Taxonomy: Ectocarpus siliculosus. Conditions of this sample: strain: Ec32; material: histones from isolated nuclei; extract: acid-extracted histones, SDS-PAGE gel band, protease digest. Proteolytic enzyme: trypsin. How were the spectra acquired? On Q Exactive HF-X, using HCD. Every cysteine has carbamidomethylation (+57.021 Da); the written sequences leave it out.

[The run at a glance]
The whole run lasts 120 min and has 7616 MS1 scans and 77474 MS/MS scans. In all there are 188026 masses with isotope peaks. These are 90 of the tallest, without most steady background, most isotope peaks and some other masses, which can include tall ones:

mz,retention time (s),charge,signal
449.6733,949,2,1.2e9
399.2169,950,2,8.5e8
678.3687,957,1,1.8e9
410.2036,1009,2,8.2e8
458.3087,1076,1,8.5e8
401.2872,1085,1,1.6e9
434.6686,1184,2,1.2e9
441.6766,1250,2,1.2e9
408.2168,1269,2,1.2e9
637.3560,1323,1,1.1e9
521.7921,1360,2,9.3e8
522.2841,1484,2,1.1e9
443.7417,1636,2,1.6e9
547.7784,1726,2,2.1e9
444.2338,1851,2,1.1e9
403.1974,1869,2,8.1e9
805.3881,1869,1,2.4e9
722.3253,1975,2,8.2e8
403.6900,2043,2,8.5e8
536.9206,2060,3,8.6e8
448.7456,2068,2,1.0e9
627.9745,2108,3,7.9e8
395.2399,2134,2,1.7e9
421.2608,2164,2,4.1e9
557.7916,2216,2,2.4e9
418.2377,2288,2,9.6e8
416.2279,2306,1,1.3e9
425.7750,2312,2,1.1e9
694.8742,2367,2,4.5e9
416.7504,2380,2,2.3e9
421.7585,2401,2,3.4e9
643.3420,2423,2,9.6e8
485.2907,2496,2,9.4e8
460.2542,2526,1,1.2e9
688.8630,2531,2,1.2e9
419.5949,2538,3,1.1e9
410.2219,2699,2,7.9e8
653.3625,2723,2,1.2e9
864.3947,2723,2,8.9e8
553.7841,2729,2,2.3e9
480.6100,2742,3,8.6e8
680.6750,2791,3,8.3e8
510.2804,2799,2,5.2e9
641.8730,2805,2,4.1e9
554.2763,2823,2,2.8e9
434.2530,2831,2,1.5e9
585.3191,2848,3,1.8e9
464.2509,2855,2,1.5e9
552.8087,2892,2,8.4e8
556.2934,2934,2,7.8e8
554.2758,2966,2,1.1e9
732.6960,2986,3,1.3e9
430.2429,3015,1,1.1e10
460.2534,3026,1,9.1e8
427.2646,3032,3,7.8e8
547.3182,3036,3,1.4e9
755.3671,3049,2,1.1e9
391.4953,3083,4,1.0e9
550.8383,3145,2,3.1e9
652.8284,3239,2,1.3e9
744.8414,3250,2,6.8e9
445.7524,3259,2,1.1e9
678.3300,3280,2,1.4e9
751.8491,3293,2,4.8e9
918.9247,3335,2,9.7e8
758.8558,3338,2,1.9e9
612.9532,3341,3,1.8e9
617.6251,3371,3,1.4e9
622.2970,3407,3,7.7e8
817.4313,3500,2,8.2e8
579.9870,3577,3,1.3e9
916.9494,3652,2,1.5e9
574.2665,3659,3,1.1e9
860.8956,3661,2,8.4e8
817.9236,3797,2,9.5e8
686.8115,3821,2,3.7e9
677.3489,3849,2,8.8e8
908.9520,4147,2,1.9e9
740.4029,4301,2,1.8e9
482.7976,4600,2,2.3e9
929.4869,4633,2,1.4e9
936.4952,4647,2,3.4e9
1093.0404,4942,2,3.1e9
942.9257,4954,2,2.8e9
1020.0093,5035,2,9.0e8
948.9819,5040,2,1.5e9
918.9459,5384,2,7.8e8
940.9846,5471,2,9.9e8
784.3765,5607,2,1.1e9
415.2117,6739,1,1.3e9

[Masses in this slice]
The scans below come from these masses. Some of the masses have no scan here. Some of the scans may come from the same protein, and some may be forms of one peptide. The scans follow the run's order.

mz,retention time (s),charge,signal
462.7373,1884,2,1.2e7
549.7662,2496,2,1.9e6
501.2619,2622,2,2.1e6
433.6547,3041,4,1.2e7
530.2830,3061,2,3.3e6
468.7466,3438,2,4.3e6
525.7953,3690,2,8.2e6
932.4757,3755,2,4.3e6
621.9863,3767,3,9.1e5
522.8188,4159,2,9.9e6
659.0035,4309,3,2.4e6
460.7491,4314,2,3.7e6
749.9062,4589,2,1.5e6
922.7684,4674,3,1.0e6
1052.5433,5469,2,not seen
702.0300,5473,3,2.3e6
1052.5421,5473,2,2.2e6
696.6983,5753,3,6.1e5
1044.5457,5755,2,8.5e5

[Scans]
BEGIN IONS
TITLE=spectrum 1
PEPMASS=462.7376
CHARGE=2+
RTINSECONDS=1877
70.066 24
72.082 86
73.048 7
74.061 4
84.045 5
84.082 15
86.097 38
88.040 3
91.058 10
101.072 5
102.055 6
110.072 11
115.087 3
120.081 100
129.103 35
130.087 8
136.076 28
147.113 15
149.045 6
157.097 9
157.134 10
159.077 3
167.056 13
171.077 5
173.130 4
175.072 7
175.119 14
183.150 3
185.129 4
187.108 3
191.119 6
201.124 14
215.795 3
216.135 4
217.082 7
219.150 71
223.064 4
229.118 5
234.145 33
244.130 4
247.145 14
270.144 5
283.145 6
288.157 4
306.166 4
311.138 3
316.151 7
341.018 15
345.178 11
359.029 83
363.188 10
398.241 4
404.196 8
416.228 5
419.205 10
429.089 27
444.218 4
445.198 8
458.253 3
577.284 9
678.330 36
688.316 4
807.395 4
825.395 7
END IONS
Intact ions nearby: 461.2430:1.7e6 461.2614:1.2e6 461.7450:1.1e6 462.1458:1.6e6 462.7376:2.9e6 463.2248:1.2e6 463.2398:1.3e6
Sequence: VFTDVESK (prob. 99%)
From: thioredoxin-dependent peroxiredoxin (Esi_0015_0018, D8LFG4)
Peaks accounted for:
147.113	y1
234.145	y2
363.188	y3
577.284	y5
678.330	y6
825.395	y7
247.145	b2
129.103	y1-H2O
130.087	y1-NH3
216.135	y2-H2O
345.178	y3-H2O
807.395	y7-H2O
404.196	y7-H2O(2+)
219.150	a2
201.124	internal-VE-CO
217.082	internal-TD
229.118	internal-VE
316.151	internal-TDV
72.082	immonium V
74.061	immonium T
84.045	immonium E-H2O
84.082	immonium K-NH3
88.040	immonium D
102.055	immonium E
120.081	immonium F

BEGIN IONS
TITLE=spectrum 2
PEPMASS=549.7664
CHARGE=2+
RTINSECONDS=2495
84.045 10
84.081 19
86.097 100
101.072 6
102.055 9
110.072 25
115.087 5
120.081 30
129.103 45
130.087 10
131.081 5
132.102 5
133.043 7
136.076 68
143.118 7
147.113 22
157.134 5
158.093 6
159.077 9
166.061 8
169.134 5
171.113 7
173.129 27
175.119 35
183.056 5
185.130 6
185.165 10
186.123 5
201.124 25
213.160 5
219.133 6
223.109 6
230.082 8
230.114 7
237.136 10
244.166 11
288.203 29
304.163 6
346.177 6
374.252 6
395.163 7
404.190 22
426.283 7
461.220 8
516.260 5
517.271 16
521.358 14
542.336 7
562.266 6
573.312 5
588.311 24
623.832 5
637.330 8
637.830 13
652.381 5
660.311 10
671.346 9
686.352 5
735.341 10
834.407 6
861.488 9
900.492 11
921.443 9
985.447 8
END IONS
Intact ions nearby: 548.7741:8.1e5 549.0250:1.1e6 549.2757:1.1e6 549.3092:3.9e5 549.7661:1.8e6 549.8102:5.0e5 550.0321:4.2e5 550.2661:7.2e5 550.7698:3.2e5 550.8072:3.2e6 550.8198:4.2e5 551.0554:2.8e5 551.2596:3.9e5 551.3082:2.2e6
Sequence: ISYM[Oxidation]ALGGDR (prob. 99%)
From: Alpha/beta hydrolase fold (Esi_0030_0156, D8LKL7)
Peaks accounted for:
175.119	y1
404.190	y4
517.271	y5
588.311	y6
735.341	y7
985.447	y9
201.124	b2
158.093	y1-NH3
671.346	y7-CH4SO
834.407	y8-CH4SO
921.443	y9-CH4SO
346.177	b3-H2O
173.129	a2
143.118	internal-LG-CO
157.134	internal-AL-CO
171.113	internal-LG
185.130	internal-AL
86.097	immonium L/I
136.076	immonium Y

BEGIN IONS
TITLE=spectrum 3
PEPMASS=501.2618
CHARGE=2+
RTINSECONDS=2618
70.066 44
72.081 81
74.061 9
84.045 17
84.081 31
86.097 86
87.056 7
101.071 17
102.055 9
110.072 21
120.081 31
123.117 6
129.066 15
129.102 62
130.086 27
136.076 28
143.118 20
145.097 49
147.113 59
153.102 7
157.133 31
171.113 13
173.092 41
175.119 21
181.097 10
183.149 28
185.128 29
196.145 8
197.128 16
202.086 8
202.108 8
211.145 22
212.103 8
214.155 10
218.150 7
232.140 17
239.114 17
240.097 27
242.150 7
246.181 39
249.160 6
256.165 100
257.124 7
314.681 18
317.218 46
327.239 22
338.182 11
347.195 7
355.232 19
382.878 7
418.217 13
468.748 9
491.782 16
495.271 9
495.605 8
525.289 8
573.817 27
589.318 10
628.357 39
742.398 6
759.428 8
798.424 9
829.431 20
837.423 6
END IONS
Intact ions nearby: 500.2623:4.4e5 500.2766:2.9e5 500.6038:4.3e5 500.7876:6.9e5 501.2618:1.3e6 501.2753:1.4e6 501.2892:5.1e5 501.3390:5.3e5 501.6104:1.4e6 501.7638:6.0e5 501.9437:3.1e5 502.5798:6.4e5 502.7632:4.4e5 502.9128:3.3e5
Sequence: TASNPLWGR (prob. 99%)
From: Alpha/beta hydrolase fold (Esi_0030_0156, D8LKL7)
Peaks accounted for:
175.119	y1
232.140	y2
418.217	y3
628.357	y5
314.681	y5(2+)
742.398	y6
829.431	y7
173.092	b2
74.061	a1
145.097	a2
70.066	immonium P
86.097	immonium L/I
87.056	immonium N

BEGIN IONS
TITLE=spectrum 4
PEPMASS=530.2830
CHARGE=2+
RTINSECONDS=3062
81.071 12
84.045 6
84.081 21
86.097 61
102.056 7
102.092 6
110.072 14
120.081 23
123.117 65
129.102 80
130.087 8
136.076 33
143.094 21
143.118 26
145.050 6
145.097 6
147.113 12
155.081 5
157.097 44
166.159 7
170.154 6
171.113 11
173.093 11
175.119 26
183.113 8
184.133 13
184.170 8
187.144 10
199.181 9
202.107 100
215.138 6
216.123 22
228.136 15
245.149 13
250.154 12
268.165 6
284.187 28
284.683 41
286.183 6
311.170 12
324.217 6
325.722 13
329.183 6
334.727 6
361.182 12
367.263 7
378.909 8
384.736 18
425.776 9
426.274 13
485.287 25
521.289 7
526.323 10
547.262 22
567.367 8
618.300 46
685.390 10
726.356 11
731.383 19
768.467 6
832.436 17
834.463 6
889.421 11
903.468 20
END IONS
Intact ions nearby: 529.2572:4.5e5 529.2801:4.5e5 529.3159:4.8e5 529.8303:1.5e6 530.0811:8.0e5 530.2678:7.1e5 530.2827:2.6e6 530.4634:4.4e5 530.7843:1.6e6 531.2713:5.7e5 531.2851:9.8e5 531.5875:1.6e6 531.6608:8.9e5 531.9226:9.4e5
Sequence: GVATIAWGER (prob. 99%)
From: Alpha/beta hydrolase fold (Esi_0030_0156, D8LKL7)
Peaks accounted for:
175.119	y1
361.182	y3
547.262	y4
618.300	y5
731.383	y6
832.436	y7
903.468	y8
157.097	b2
228.136	b3
329.183	b4
311.170	b4-H2O
129.102	a2
84.045	immonium E-H2O
86.097	immonium L/I
102.056	immonium E

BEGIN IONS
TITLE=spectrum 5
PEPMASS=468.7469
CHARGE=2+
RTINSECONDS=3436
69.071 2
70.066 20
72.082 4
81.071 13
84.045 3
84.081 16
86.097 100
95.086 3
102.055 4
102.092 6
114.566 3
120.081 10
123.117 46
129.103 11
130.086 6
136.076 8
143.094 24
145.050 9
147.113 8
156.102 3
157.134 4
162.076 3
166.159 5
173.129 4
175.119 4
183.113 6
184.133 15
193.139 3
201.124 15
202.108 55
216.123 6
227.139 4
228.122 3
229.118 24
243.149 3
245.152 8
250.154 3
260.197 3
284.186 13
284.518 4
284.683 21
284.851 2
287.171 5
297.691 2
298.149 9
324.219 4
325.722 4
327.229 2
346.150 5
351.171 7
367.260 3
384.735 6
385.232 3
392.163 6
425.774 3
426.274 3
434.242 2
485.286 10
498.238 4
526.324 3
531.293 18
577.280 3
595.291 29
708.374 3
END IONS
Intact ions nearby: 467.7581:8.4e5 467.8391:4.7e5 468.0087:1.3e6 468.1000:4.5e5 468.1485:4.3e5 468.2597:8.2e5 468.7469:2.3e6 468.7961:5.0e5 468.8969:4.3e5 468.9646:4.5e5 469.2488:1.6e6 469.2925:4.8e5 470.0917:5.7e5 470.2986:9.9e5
Sequence: LDIPFM[Oxidation]GK (prob. 99%)
From: thioredoxin-dependent peroxiredoxin (Esi_0015_0018, D8LFG4)
Peaks accounted for:
147.113	y1
351.171	y3
498.238	y4
595.291	y5
298.149	y5(2+)
708.374	y6
229.118	b2
129.103	y1-H2O
130.086	y1-NH3
287.171	y3-CH4SO
434.242	y4-CH4SO
531.293	y5-CH4SO
201.124	a2
392.163	internal-PFM[Oxidation]
70.066	immonium P
84.081	immonium K-NH3
86.097	immonium L/I
120.081	immonium F

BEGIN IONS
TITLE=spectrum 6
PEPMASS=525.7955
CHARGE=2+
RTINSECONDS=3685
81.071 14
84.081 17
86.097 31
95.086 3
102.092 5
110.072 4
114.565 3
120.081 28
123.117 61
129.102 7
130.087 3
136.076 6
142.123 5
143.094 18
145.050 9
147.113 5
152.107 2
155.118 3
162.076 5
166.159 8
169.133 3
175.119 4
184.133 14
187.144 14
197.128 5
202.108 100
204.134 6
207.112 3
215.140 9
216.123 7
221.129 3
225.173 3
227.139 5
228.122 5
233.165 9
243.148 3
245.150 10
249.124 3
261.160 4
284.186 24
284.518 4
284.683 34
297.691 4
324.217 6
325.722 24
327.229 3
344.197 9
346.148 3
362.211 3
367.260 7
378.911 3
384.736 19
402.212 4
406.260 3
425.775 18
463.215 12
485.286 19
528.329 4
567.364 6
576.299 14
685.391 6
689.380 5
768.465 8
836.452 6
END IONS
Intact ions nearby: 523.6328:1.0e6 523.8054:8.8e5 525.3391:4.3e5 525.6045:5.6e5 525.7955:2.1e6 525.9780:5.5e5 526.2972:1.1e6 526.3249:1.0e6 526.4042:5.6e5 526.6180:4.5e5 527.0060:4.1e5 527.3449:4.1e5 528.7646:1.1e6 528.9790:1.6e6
Sequence: LTFIIGSDGK (prob. 99%)
From: thioredoxin-dependent peroxiredoxin (Esi_0015_0018, D8LFG4)
Peaks accounted for:
147.113	y1
204.134	y2
463.215	y5
576.299	y6
689.380	y7
836.452	y8
215.140	b2
362.211	b3
129.102	y1-H2O
130.087	y1-NH3
197.128	b2-H2O
344.197	b3-H2O
187.144	a2
84.081	immonium K-NH3
86.097	immonium L/I
120.081	immonium F

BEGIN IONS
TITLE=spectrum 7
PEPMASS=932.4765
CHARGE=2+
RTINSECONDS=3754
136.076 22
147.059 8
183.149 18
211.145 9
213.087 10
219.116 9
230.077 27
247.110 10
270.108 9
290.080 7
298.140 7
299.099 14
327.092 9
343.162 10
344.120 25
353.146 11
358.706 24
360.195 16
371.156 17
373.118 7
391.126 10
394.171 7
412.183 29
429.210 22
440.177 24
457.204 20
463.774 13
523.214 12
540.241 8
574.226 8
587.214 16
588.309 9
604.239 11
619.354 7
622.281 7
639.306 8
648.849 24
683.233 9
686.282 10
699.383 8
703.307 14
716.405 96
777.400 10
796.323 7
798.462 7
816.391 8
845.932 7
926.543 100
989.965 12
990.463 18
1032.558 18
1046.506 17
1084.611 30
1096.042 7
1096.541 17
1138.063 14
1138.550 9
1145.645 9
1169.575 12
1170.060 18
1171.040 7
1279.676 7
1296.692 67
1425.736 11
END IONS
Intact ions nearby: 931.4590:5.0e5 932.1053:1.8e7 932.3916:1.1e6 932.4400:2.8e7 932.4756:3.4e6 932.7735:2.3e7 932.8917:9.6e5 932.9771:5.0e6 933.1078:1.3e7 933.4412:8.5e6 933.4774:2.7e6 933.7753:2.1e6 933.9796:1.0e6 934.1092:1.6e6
Sequence: YGANNAQIVGVSVDSIEK (prob. 60%)
From: thioredoxin-dependent peroxiredoxin (Esi_0015_0018, D8LFG4), if the peptide is right
Peaks accounted for:
777.400	y7
1032.558	y10
1145.645	y11
574.226	b6-NH3
136.076	immonium Y

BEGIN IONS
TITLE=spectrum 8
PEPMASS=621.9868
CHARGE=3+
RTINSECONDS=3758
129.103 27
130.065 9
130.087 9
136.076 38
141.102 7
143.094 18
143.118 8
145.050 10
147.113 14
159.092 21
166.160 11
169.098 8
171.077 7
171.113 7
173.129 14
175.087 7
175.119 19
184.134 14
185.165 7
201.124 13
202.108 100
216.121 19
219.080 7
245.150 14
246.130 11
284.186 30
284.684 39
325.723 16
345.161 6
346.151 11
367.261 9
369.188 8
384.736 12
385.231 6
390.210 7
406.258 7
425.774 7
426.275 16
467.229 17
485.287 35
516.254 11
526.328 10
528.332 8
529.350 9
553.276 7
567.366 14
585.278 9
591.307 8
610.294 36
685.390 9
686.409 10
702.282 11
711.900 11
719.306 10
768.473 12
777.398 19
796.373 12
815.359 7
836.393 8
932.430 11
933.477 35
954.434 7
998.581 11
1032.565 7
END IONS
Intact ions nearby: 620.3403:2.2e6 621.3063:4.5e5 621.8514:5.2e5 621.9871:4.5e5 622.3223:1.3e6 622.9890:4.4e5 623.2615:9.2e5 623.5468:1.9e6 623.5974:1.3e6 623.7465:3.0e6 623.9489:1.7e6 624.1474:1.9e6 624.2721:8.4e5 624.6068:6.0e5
Sequence: YGANNAQIVGVSVDSIEK (prob. 90%)
From: thioredoxin-dependent peroxiredoxin (Esi_0015_0018, D8LFG4)
Peaks accounted for:
147.113	y1
591.307	y5
777.398	y7
933.477	y9
1032.565	y10
719.306	b7
129.103	y1-H2O
130.087	y1-NH3
702.282	b7-NH3
815.359	b8-NH3
136.076	immonium Y

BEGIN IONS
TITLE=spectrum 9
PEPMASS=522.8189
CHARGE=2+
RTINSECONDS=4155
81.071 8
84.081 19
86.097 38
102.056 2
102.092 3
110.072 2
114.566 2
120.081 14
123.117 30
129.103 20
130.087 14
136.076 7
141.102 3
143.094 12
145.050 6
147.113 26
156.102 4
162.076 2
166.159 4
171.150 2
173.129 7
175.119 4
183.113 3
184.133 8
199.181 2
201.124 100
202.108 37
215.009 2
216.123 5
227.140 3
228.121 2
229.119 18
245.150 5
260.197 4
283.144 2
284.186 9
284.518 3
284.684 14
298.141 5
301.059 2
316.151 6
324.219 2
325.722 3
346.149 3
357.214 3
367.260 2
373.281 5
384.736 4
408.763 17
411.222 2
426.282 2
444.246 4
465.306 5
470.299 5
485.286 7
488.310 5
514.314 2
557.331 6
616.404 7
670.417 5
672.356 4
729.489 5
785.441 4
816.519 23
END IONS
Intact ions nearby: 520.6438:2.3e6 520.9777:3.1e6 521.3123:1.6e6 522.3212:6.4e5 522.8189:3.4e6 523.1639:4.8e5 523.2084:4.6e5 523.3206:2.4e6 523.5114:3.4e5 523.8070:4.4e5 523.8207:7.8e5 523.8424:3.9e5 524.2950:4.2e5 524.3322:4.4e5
Sequence: DISLKDLLK (prob. 99%)
From: thioredoxin-dependent peroxiredoxin (Esi_0015_0018, D8LFG4)
Peaks accounted for:
147.113	y1
260.197	y2
373.281	y3
488.310	y4
616.404	y5
729.489	y6
816.519	y7
408.763	y7(2+)
465.306	y8(2+)
229.119	b2
316.151	b3
557.331	b5
672.356	b6
785.441	b7
129.103	y1-H2O
130.087	y1-NH3
470.299	y4-H2O
298.141	b3-H2O
411.222	b4-H2O
201.124	a2
357.214	internal-LKD
444.246	internal-SLKD
84.081	immonium K-NH3
86.097	immonium L/I

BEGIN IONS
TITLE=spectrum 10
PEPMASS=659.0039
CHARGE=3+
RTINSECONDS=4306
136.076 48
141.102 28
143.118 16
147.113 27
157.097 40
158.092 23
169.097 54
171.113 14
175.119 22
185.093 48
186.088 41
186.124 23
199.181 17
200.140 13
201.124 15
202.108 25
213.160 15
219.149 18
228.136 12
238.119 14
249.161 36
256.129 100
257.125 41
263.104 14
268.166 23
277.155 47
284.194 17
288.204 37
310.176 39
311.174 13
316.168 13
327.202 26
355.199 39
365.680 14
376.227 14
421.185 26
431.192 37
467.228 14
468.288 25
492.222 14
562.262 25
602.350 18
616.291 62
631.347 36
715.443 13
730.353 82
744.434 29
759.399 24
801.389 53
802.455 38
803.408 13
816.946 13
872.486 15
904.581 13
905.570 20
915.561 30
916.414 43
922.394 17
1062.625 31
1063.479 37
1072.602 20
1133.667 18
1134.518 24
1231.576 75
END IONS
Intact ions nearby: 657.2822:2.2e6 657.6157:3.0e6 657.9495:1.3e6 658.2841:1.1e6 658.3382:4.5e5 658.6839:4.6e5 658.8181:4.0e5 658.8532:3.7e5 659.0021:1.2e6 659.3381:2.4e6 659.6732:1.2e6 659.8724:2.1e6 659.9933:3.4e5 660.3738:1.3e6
Sequence: SPAVLYLPAFDAPAHDYK (prob. 99%)
From: Alpha/beta hydrolase fold (Esi_0030_0156, D8LKL7)
Peaks accounted for:
147.113	y1
310.176	y2
562.262	y4
730.353	y6
365.680	y6(2+)
801.389	y7
916.414	y8
1063.479	y9
1134.518	y10
1231.576	y11
616.291	y11(2+)
185.093	b2
256.129	b3
355.199	b4
468.288	b5
631.347	b6
744.434	b7
238.119	b3-H2O
157.097	a2
228.136	a3
327.202	a4
141.102	internal-PA-CO
143.118	internal-AV-CO
169.097	internal-PA
171.113	internal-AV
213.160	internal-VL
249.161	internal-LY-CO
263.104	internal-FD
268.166	internal-PAV
277.155	internal-LY
316.168	internal-PAF
421.185	internal-PAHD
431.192	internal-PAFD
136.076	immonium Y

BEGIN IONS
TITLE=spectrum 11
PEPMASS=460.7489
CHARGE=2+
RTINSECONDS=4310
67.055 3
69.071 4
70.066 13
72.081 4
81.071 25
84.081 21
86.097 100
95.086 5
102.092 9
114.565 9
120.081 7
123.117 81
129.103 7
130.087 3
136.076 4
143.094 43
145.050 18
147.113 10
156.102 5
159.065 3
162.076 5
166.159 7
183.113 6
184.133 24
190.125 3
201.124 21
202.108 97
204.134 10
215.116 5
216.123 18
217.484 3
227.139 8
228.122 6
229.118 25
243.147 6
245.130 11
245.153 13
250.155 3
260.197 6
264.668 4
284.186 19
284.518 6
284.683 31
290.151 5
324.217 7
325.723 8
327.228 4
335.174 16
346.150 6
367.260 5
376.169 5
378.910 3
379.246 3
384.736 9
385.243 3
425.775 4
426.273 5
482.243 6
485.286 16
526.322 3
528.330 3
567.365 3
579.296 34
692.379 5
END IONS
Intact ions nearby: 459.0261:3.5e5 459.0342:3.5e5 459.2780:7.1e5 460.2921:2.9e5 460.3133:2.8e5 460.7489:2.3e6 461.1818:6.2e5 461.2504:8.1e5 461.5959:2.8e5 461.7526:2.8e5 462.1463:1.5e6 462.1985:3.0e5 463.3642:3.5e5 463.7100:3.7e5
Compared with scan 5, the neutral mass is about 16.00 Da lighter. Shared peaks include that scan's b2 and y1. Moved by the same mass, divided by the ion's charge: scan 5's y3 to 335.174, y4 to 482.243, y5 to 579.296, y5(2+) to 290.151, y6 to 692.379.
Sequence: LDIPFMGK (prob. 99%)
From: thioredoxin-dependent peroxiredoxin (Esi_0015_0018, D8LFG4)
Peaks accounted for:
147.113	y1
204.134	y2
335.174	y3
482.243	y4
579.296	y5
290.151	y5(2+)
692.379	y6
229.118	b2
129.103	y1-H2O
130.087	y1-NH3
201.124	a2
376.169	internal-PFM
70.066	immonium P
84.081	immonium K-NH3
86.097	immonium L/I
120.081	immonium F

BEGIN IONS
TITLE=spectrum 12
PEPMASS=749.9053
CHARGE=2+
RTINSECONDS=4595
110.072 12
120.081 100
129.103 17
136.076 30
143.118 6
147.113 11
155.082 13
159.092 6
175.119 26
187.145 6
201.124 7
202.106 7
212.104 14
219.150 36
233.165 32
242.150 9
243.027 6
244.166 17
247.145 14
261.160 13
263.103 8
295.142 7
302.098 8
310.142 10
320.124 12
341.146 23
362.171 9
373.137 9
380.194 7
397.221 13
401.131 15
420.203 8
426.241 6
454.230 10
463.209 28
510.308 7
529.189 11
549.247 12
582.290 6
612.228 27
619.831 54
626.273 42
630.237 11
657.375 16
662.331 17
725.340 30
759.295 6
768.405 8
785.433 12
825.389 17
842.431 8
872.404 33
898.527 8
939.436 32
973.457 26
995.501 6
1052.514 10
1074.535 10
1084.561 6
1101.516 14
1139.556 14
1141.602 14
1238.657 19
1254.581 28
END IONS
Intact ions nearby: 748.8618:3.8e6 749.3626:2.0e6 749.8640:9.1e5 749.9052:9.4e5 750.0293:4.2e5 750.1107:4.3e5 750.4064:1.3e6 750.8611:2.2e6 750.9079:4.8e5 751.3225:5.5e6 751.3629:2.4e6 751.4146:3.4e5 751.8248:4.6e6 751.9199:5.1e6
Sequence: unassigned

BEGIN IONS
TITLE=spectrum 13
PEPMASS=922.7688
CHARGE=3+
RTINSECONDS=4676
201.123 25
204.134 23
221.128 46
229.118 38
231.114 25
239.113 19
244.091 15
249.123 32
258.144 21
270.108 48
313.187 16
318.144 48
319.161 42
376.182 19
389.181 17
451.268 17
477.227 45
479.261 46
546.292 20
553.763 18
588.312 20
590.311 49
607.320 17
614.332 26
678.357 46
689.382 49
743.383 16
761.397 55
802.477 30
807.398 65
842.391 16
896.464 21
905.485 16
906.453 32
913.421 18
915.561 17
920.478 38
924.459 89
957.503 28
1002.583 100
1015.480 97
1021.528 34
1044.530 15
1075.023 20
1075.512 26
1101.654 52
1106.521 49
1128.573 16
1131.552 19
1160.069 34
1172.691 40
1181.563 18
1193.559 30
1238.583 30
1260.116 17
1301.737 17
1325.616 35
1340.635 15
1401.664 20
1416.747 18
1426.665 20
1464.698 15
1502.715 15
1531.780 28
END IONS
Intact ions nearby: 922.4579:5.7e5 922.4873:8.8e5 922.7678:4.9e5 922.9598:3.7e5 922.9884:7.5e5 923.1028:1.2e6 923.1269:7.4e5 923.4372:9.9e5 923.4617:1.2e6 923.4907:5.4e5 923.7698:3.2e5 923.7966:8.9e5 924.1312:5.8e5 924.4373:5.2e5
Sequence: HTVLYFYPGDFTSGCTIEAQGFQK (prob. 99%)
From: thioredoxin-dependent peroxiredoxin (Esi_0015_0018, D8LFG4)
Peaks accounted for:
479.261	y4
607.320	y5
678.357	y6
807.398	y7
920.478	y8
1181.563	y10
1238.583	y11
1325.616	y12
1426.665	y13
239.113	b2
451.268	b4
614.332	b5
761.397	b6
924.459	b7
1193.559	b10
1340.635	b11
258.144	y2-NH3
743.383	b6-H2O
906.453	b7-H2O
896.464	a7
270.108	internal-PGD
318.144	internal-YPG
Another precursor seems to contribute: LAQDDEAVSLIVITGGDK (2+), giving b3 313.187, y3 319.161, y4 376.182, y5 477.227, y6 590.311, y7 689.382, b8 842.391, y10 1002.583, y11 1101.654, y12 1172.691, y13 1301.737, y15 1531.780

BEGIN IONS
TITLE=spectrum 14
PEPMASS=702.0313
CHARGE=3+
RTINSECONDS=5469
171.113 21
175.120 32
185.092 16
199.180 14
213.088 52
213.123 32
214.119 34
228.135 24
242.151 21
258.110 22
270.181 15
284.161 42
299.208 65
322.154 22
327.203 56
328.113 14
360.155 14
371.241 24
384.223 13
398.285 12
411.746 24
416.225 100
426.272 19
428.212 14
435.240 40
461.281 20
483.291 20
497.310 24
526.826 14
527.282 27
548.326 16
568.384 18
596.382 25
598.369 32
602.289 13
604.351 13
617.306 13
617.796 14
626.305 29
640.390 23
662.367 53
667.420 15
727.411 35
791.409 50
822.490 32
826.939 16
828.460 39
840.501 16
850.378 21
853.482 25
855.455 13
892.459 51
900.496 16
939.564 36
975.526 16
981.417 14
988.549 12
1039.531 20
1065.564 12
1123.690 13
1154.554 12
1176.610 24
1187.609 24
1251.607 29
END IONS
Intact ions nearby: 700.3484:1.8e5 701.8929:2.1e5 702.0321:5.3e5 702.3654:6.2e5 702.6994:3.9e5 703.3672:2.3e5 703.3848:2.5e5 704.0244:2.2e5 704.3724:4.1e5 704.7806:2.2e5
Sequence: VGGIVGLAADPDFTENLLM[Oxidation]R (prob. 99%)
From: Alpha/beta hydrolase fold (Esi_0030_0156, D8LKL7)
Peaks accounted for:
175.120	y1
322.154	y2
435.240	y3
548.326	y4
662.367	y5
791.409	y6
892.459	y7
1039.531	y8
1154.554	y9
1251.607	y10
626.305	y10(2+)
214.119	b3
327.203	b4
426.272	b5
483.291	b6
596.382	b7
667.420	b8
853.482	b10
1065.564	b12
371.241	y3-CH4SO
598.369	y5-CH4SO
727.411	y6-CH4SO
828.460	y7-CH4SO
975.526	y8-CH4SO
1187.609	y10-CH4SO
617.306	y10-H2O(2+)
617.796	y10-NH3(2+)
299.208	a4
568.384	a7
228.135	internal-GGI
242.151	internal-GLA
258.110	internal-AAD
270.181	internal-GIV
328.113	internal-DPD
360.155	internal-PDF

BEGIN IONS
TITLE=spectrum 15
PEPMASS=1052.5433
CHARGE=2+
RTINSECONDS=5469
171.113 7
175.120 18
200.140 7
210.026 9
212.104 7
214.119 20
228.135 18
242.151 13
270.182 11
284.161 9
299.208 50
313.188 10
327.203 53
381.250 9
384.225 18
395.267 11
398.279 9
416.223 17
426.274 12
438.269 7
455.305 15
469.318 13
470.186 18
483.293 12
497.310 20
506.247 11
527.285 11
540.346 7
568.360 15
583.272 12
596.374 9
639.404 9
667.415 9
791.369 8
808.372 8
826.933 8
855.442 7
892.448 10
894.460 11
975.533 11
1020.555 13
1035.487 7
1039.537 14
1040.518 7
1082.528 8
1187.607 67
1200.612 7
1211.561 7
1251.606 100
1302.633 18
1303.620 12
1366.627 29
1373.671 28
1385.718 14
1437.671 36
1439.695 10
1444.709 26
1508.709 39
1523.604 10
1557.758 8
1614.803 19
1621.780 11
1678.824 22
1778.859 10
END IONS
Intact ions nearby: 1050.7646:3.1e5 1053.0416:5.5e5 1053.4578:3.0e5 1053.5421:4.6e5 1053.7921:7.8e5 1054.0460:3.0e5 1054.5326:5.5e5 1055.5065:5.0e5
Same neutral mass as scan 14, in a different charge state and at about the same time. Shared peaks include that scan's b5, b6, b7, b8, y1, y7, y8 and y10.
Sequence: VGGIVGLAADPDFTENLLM[Oxidation]R (prob. 99%)
From: Alpha/beta hydrolase fold (Esi_0030_0156, D8LKL7)
Peaks accounted for:
175.120	y1
892.448	y7
1039.537	y8
1251.606	y10
1366.627	y11
1437.671	y12
1508.709	y13
1621.780	y14
1678.824	y15
214.119	b3
327.203	b4
426.274	b5
483.293	b6
596.374	b7
667.415	b8
975.533	y8-CH4SO
1187.607	y10-CH4SO
1302.633	y11-CH4SO
1373.671	y12-CH4SO
1444.709	y13-CH4SO
299.208	a4
398.279	a5
228.135	internal-GGI
242.151	internal-GLA
270.182	internal-GIV
313.188	internal-GLAA

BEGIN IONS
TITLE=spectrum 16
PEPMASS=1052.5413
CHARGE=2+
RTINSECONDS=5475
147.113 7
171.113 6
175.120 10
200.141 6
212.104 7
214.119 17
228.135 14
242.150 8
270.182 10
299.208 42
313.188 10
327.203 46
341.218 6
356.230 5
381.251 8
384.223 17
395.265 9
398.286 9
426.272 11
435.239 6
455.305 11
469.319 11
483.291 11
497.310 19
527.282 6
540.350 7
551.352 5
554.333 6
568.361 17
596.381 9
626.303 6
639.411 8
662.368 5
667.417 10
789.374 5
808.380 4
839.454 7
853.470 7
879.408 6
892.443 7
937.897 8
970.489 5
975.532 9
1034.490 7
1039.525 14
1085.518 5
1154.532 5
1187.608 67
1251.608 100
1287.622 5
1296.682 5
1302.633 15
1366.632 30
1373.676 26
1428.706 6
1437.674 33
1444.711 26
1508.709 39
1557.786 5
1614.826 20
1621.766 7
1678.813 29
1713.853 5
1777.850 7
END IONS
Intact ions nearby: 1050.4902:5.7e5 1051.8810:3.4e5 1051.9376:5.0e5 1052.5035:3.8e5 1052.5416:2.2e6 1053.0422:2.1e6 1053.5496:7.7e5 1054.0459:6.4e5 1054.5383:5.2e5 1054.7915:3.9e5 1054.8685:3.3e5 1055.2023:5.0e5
The same precursor as scan 15 and at about the same time. The peaks in common include that scan's y7, y8, y10, y11, y12, y13, y14 and y15.
Sequence: VGGIVGLAADPDFTENLLM[Oxidation]R (prob. 99%)
From: Alpha/beta hydrolase fold (Esi_0030_0156, D8LKL7)
Peaks accounted for:
175.120	y1
435.239	y3
662.368	y5
892.443	y7
1039.525	y8
1154.532	y9
1251.608	y10
626.303	y10(2+)
1366.632	y11
1437.674	y12
1508.709	y13
1621.766	y14
1678.813	y15
1777.850	y16
214.119	b3
327.203	b4
426.272	b5
483.291	b6
596.381	b7
667.417	b8
853.470	b10
975.532	y8-CH4SO
1187.608	y10-CH4SO
1302.633	y11-CH4SO
1373.676	y12-CH4SO
1444.711	y13-CH4SO
1557.786	y14-CH4SO
299.208	a4
171.113	internal-GI
200.141	internal-NL-CO
228.135	internal-NL
242.150	internal-GLA
270.182	internal-GIV
313.188	internal-GLAA
341.218	internal-NLL

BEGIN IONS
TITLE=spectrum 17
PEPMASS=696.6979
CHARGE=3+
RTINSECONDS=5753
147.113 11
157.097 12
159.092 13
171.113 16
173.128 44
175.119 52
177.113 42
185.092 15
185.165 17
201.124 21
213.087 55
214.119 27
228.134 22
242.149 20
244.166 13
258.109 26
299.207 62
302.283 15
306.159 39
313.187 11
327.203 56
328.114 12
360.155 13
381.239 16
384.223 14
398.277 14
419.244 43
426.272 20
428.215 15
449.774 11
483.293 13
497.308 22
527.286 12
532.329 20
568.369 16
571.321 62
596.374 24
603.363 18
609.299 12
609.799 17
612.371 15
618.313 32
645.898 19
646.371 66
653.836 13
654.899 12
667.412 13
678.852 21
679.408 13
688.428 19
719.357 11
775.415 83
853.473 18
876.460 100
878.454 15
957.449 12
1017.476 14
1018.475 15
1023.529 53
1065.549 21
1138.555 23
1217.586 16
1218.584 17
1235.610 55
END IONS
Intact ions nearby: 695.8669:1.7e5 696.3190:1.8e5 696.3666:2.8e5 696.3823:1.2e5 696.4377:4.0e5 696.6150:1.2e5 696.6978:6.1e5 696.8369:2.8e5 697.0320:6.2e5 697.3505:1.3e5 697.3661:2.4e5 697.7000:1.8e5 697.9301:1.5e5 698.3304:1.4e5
Against scan 16, the neutral mass is about 16.00 Da lighter. The peaks in common include that scan's b3, b4, b5, b6, b7, b8, b10 and y1. Shifted by that mass: scan 16's y3 to 419.244, y5 to 646.371, y7 to 876.460, y8 to 1023.529, y9 to 1138.555.
Sequence: VGGIVGLAADPDFTENLLMR (prob. 99%)
From: Alpha/beta hydrolase fold (Esi_0030_0156, D8LKL7)
Peaks accounted for:
175.119	y1
306.159	y2
419.244	y3
532.329	y4
646.371	y5
775.415	y6
876.460	y7
1023.529	y8
1138.555	y9
1235.610	y10
618.313	y10(2+)
157.097	b2
214.119	b3
327.203	b4
426.272	b5
483.293	b6
596.374	b7
667.412	b8
853.473	b10
1065.549	b12
1218.584	y10-NH3
609.299	y10-H2O(2+)
609.799	y10-NH3(2+)
299.207	a4
398.277	a5
171.113	internal-GI
185.092	internal-DP-CO
213.087	internal-DP
228.134	internal-NL
242.149	internal-GLA
258.109	internal-AAD
313.187	internal-GLAA
328.114	internal-DPD
360.155	internal-PDF

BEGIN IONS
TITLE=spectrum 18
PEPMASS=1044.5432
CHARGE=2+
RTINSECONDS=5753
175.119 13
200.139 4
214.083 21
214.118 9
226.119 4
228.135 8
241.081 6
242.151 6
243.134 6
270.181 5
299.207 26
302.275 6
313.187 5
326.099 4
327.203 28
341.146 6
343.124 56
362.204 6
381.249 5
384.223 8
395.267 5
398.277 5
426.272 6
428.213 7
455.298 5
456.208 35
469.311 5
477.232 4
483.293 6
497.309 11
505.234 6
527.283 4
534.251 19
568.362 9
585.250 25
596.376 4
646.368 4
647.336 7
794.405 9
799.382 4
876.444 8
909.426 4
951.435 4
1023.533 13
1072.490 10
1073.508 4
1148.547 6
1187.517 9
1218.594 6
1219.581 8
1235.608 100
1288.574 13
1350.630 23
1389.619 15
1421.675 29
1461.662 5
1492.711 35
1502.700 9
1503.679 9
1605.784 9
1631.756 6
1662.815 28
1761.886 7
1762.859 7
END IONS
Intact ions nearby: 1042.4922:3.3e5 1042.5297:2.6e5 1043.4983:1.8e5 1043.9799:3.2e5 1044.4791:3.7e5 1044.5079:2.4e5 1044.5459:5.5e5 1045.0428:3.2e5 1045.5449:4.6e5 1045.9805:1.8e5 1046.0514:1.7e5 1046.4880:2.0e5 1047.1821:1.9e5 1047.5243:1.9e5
The same neutral mass as scan 17, in a different charge state and at about the same time. Recurring here: that scan's b4, b5, b6, b7, y1, y5, y8 and y10.
Sequence: VGGIVGLAADPDFTENLLMR (prob. 99%)
From: Alpha/beta hydrolase fold (Esi_0030_0156, D8LKL7)
Peaks accounted for:
175.119	y1
646.368	y5
1023.533	y8
1235.608	y10
1350.630	y11
1421.675	y12
1492.711	y13
1605.784	y14
1662.815	y15
1761.886	y16
214.118	b3
327.203	b4
426.272	b5
483.293	b6
596.376	b7
1218.594	y10-NH3
794.405	y14-H2O(2+)
299.207	a4
398.277	a5
455.298	a6
200.139	internal-NL-CO
228.135	internal-NL
242.151	internal-GLA
270.181	internal-GIV
313.187	internal-GLAA

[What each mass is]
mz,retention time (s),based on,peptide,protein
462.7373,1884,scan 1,VFTDVESK,thioredoxin-dependent peroxiredoxin (D8LFG4)
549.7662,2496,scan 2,ISYM[Oxidation]ALGGDR,Alpha/beta hydrolase fold (D8LKL7)
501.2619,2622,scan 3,TASNPLWGR,Alpha/beta hydrolase fold (D8LKL7)
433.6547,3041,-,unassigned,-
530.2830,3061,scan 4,GVATIAWGER,Alpha/beta hydrolase fold (D8LKL7)
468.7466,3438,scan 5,LDIPFM[Oxidation]GK,thioredoxin-dependent peroxiredoxin (D8LFG4)
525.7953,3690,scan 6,LTFIIGSDGK,thioredoxin-dependent peroxiredoxin (D8LFG4)
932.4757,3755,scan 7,YGANNAQIVGVSVDSIEK (uncertain),"thioredoxin-dependent peroxiredoxin (D8LFG4), if the peptide is right"
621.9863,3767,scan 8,YGANNAQIVGVSVDSIEK,thioredoxin-dependent peroxiredoxin (D8LFG4)
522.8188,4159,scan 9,DISLKDLLK,thioredoxin-dependent peroxiredoxin (D8LFG4)
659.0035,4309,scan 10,SPAVLYLPAFDAPAHDYK,Alpha/beta hydrolase fold (D8LKL7)
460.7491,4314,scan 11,LDIPFMGK,thioredoxin-dependent peroxiredoxin (D8LFG4)
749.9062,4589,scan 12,unassigned,-
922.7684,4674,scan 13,HTVLYFYPGDFTSGCTIEAQGFQK,thioredoxin-dependent peroxiredoxin (D8LFG4)
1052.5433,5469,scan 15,VGGIVGLAADPDFTENLLM[Oxidation]R,Alpha/beta hydrolase fold (D8LKL7)
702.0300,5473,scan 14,VGGIVGLAADPDFTENLLM[Oxidation]R,Alpha/beta hydrolase fold (D8LKL7)
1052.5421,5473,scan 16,VGGIVGLAADPDFTENLLM[Oxidation]R,Alpha/beta hydrolase fold (D8LKL7)
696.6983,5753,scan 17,VGGIVGLAADPDFTENLLMR,Alpha/beta hydrolase fold (D8LKL7)
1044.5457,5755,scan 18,VGGIVGLAADPDFTENLLMR,Alpha/beta hydrolase fold (D8LKL7)

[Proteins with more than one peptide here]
- Scans 1, 5, 6, 8, 9, 11 and 13: 6 peptides of thioredoxin-dependent peroxiredoxin (Esi_0015_0018, D8LFG4). These scans cover residues 84-92, 96-119, 124-141, 171-178, 183-192 and 196-203 of its 218 residues. Scan 7 may belong here too.
- Scans 2, 3, 4, 10, 14, 15, 16, 17 and 18: 5 peptides of Alpha/beta hydrolase fold (Esi_0030_0156, D8LKL7). These scans cover residues 89-97, 108-135, 215-234 and 248-257 of its 360 residues.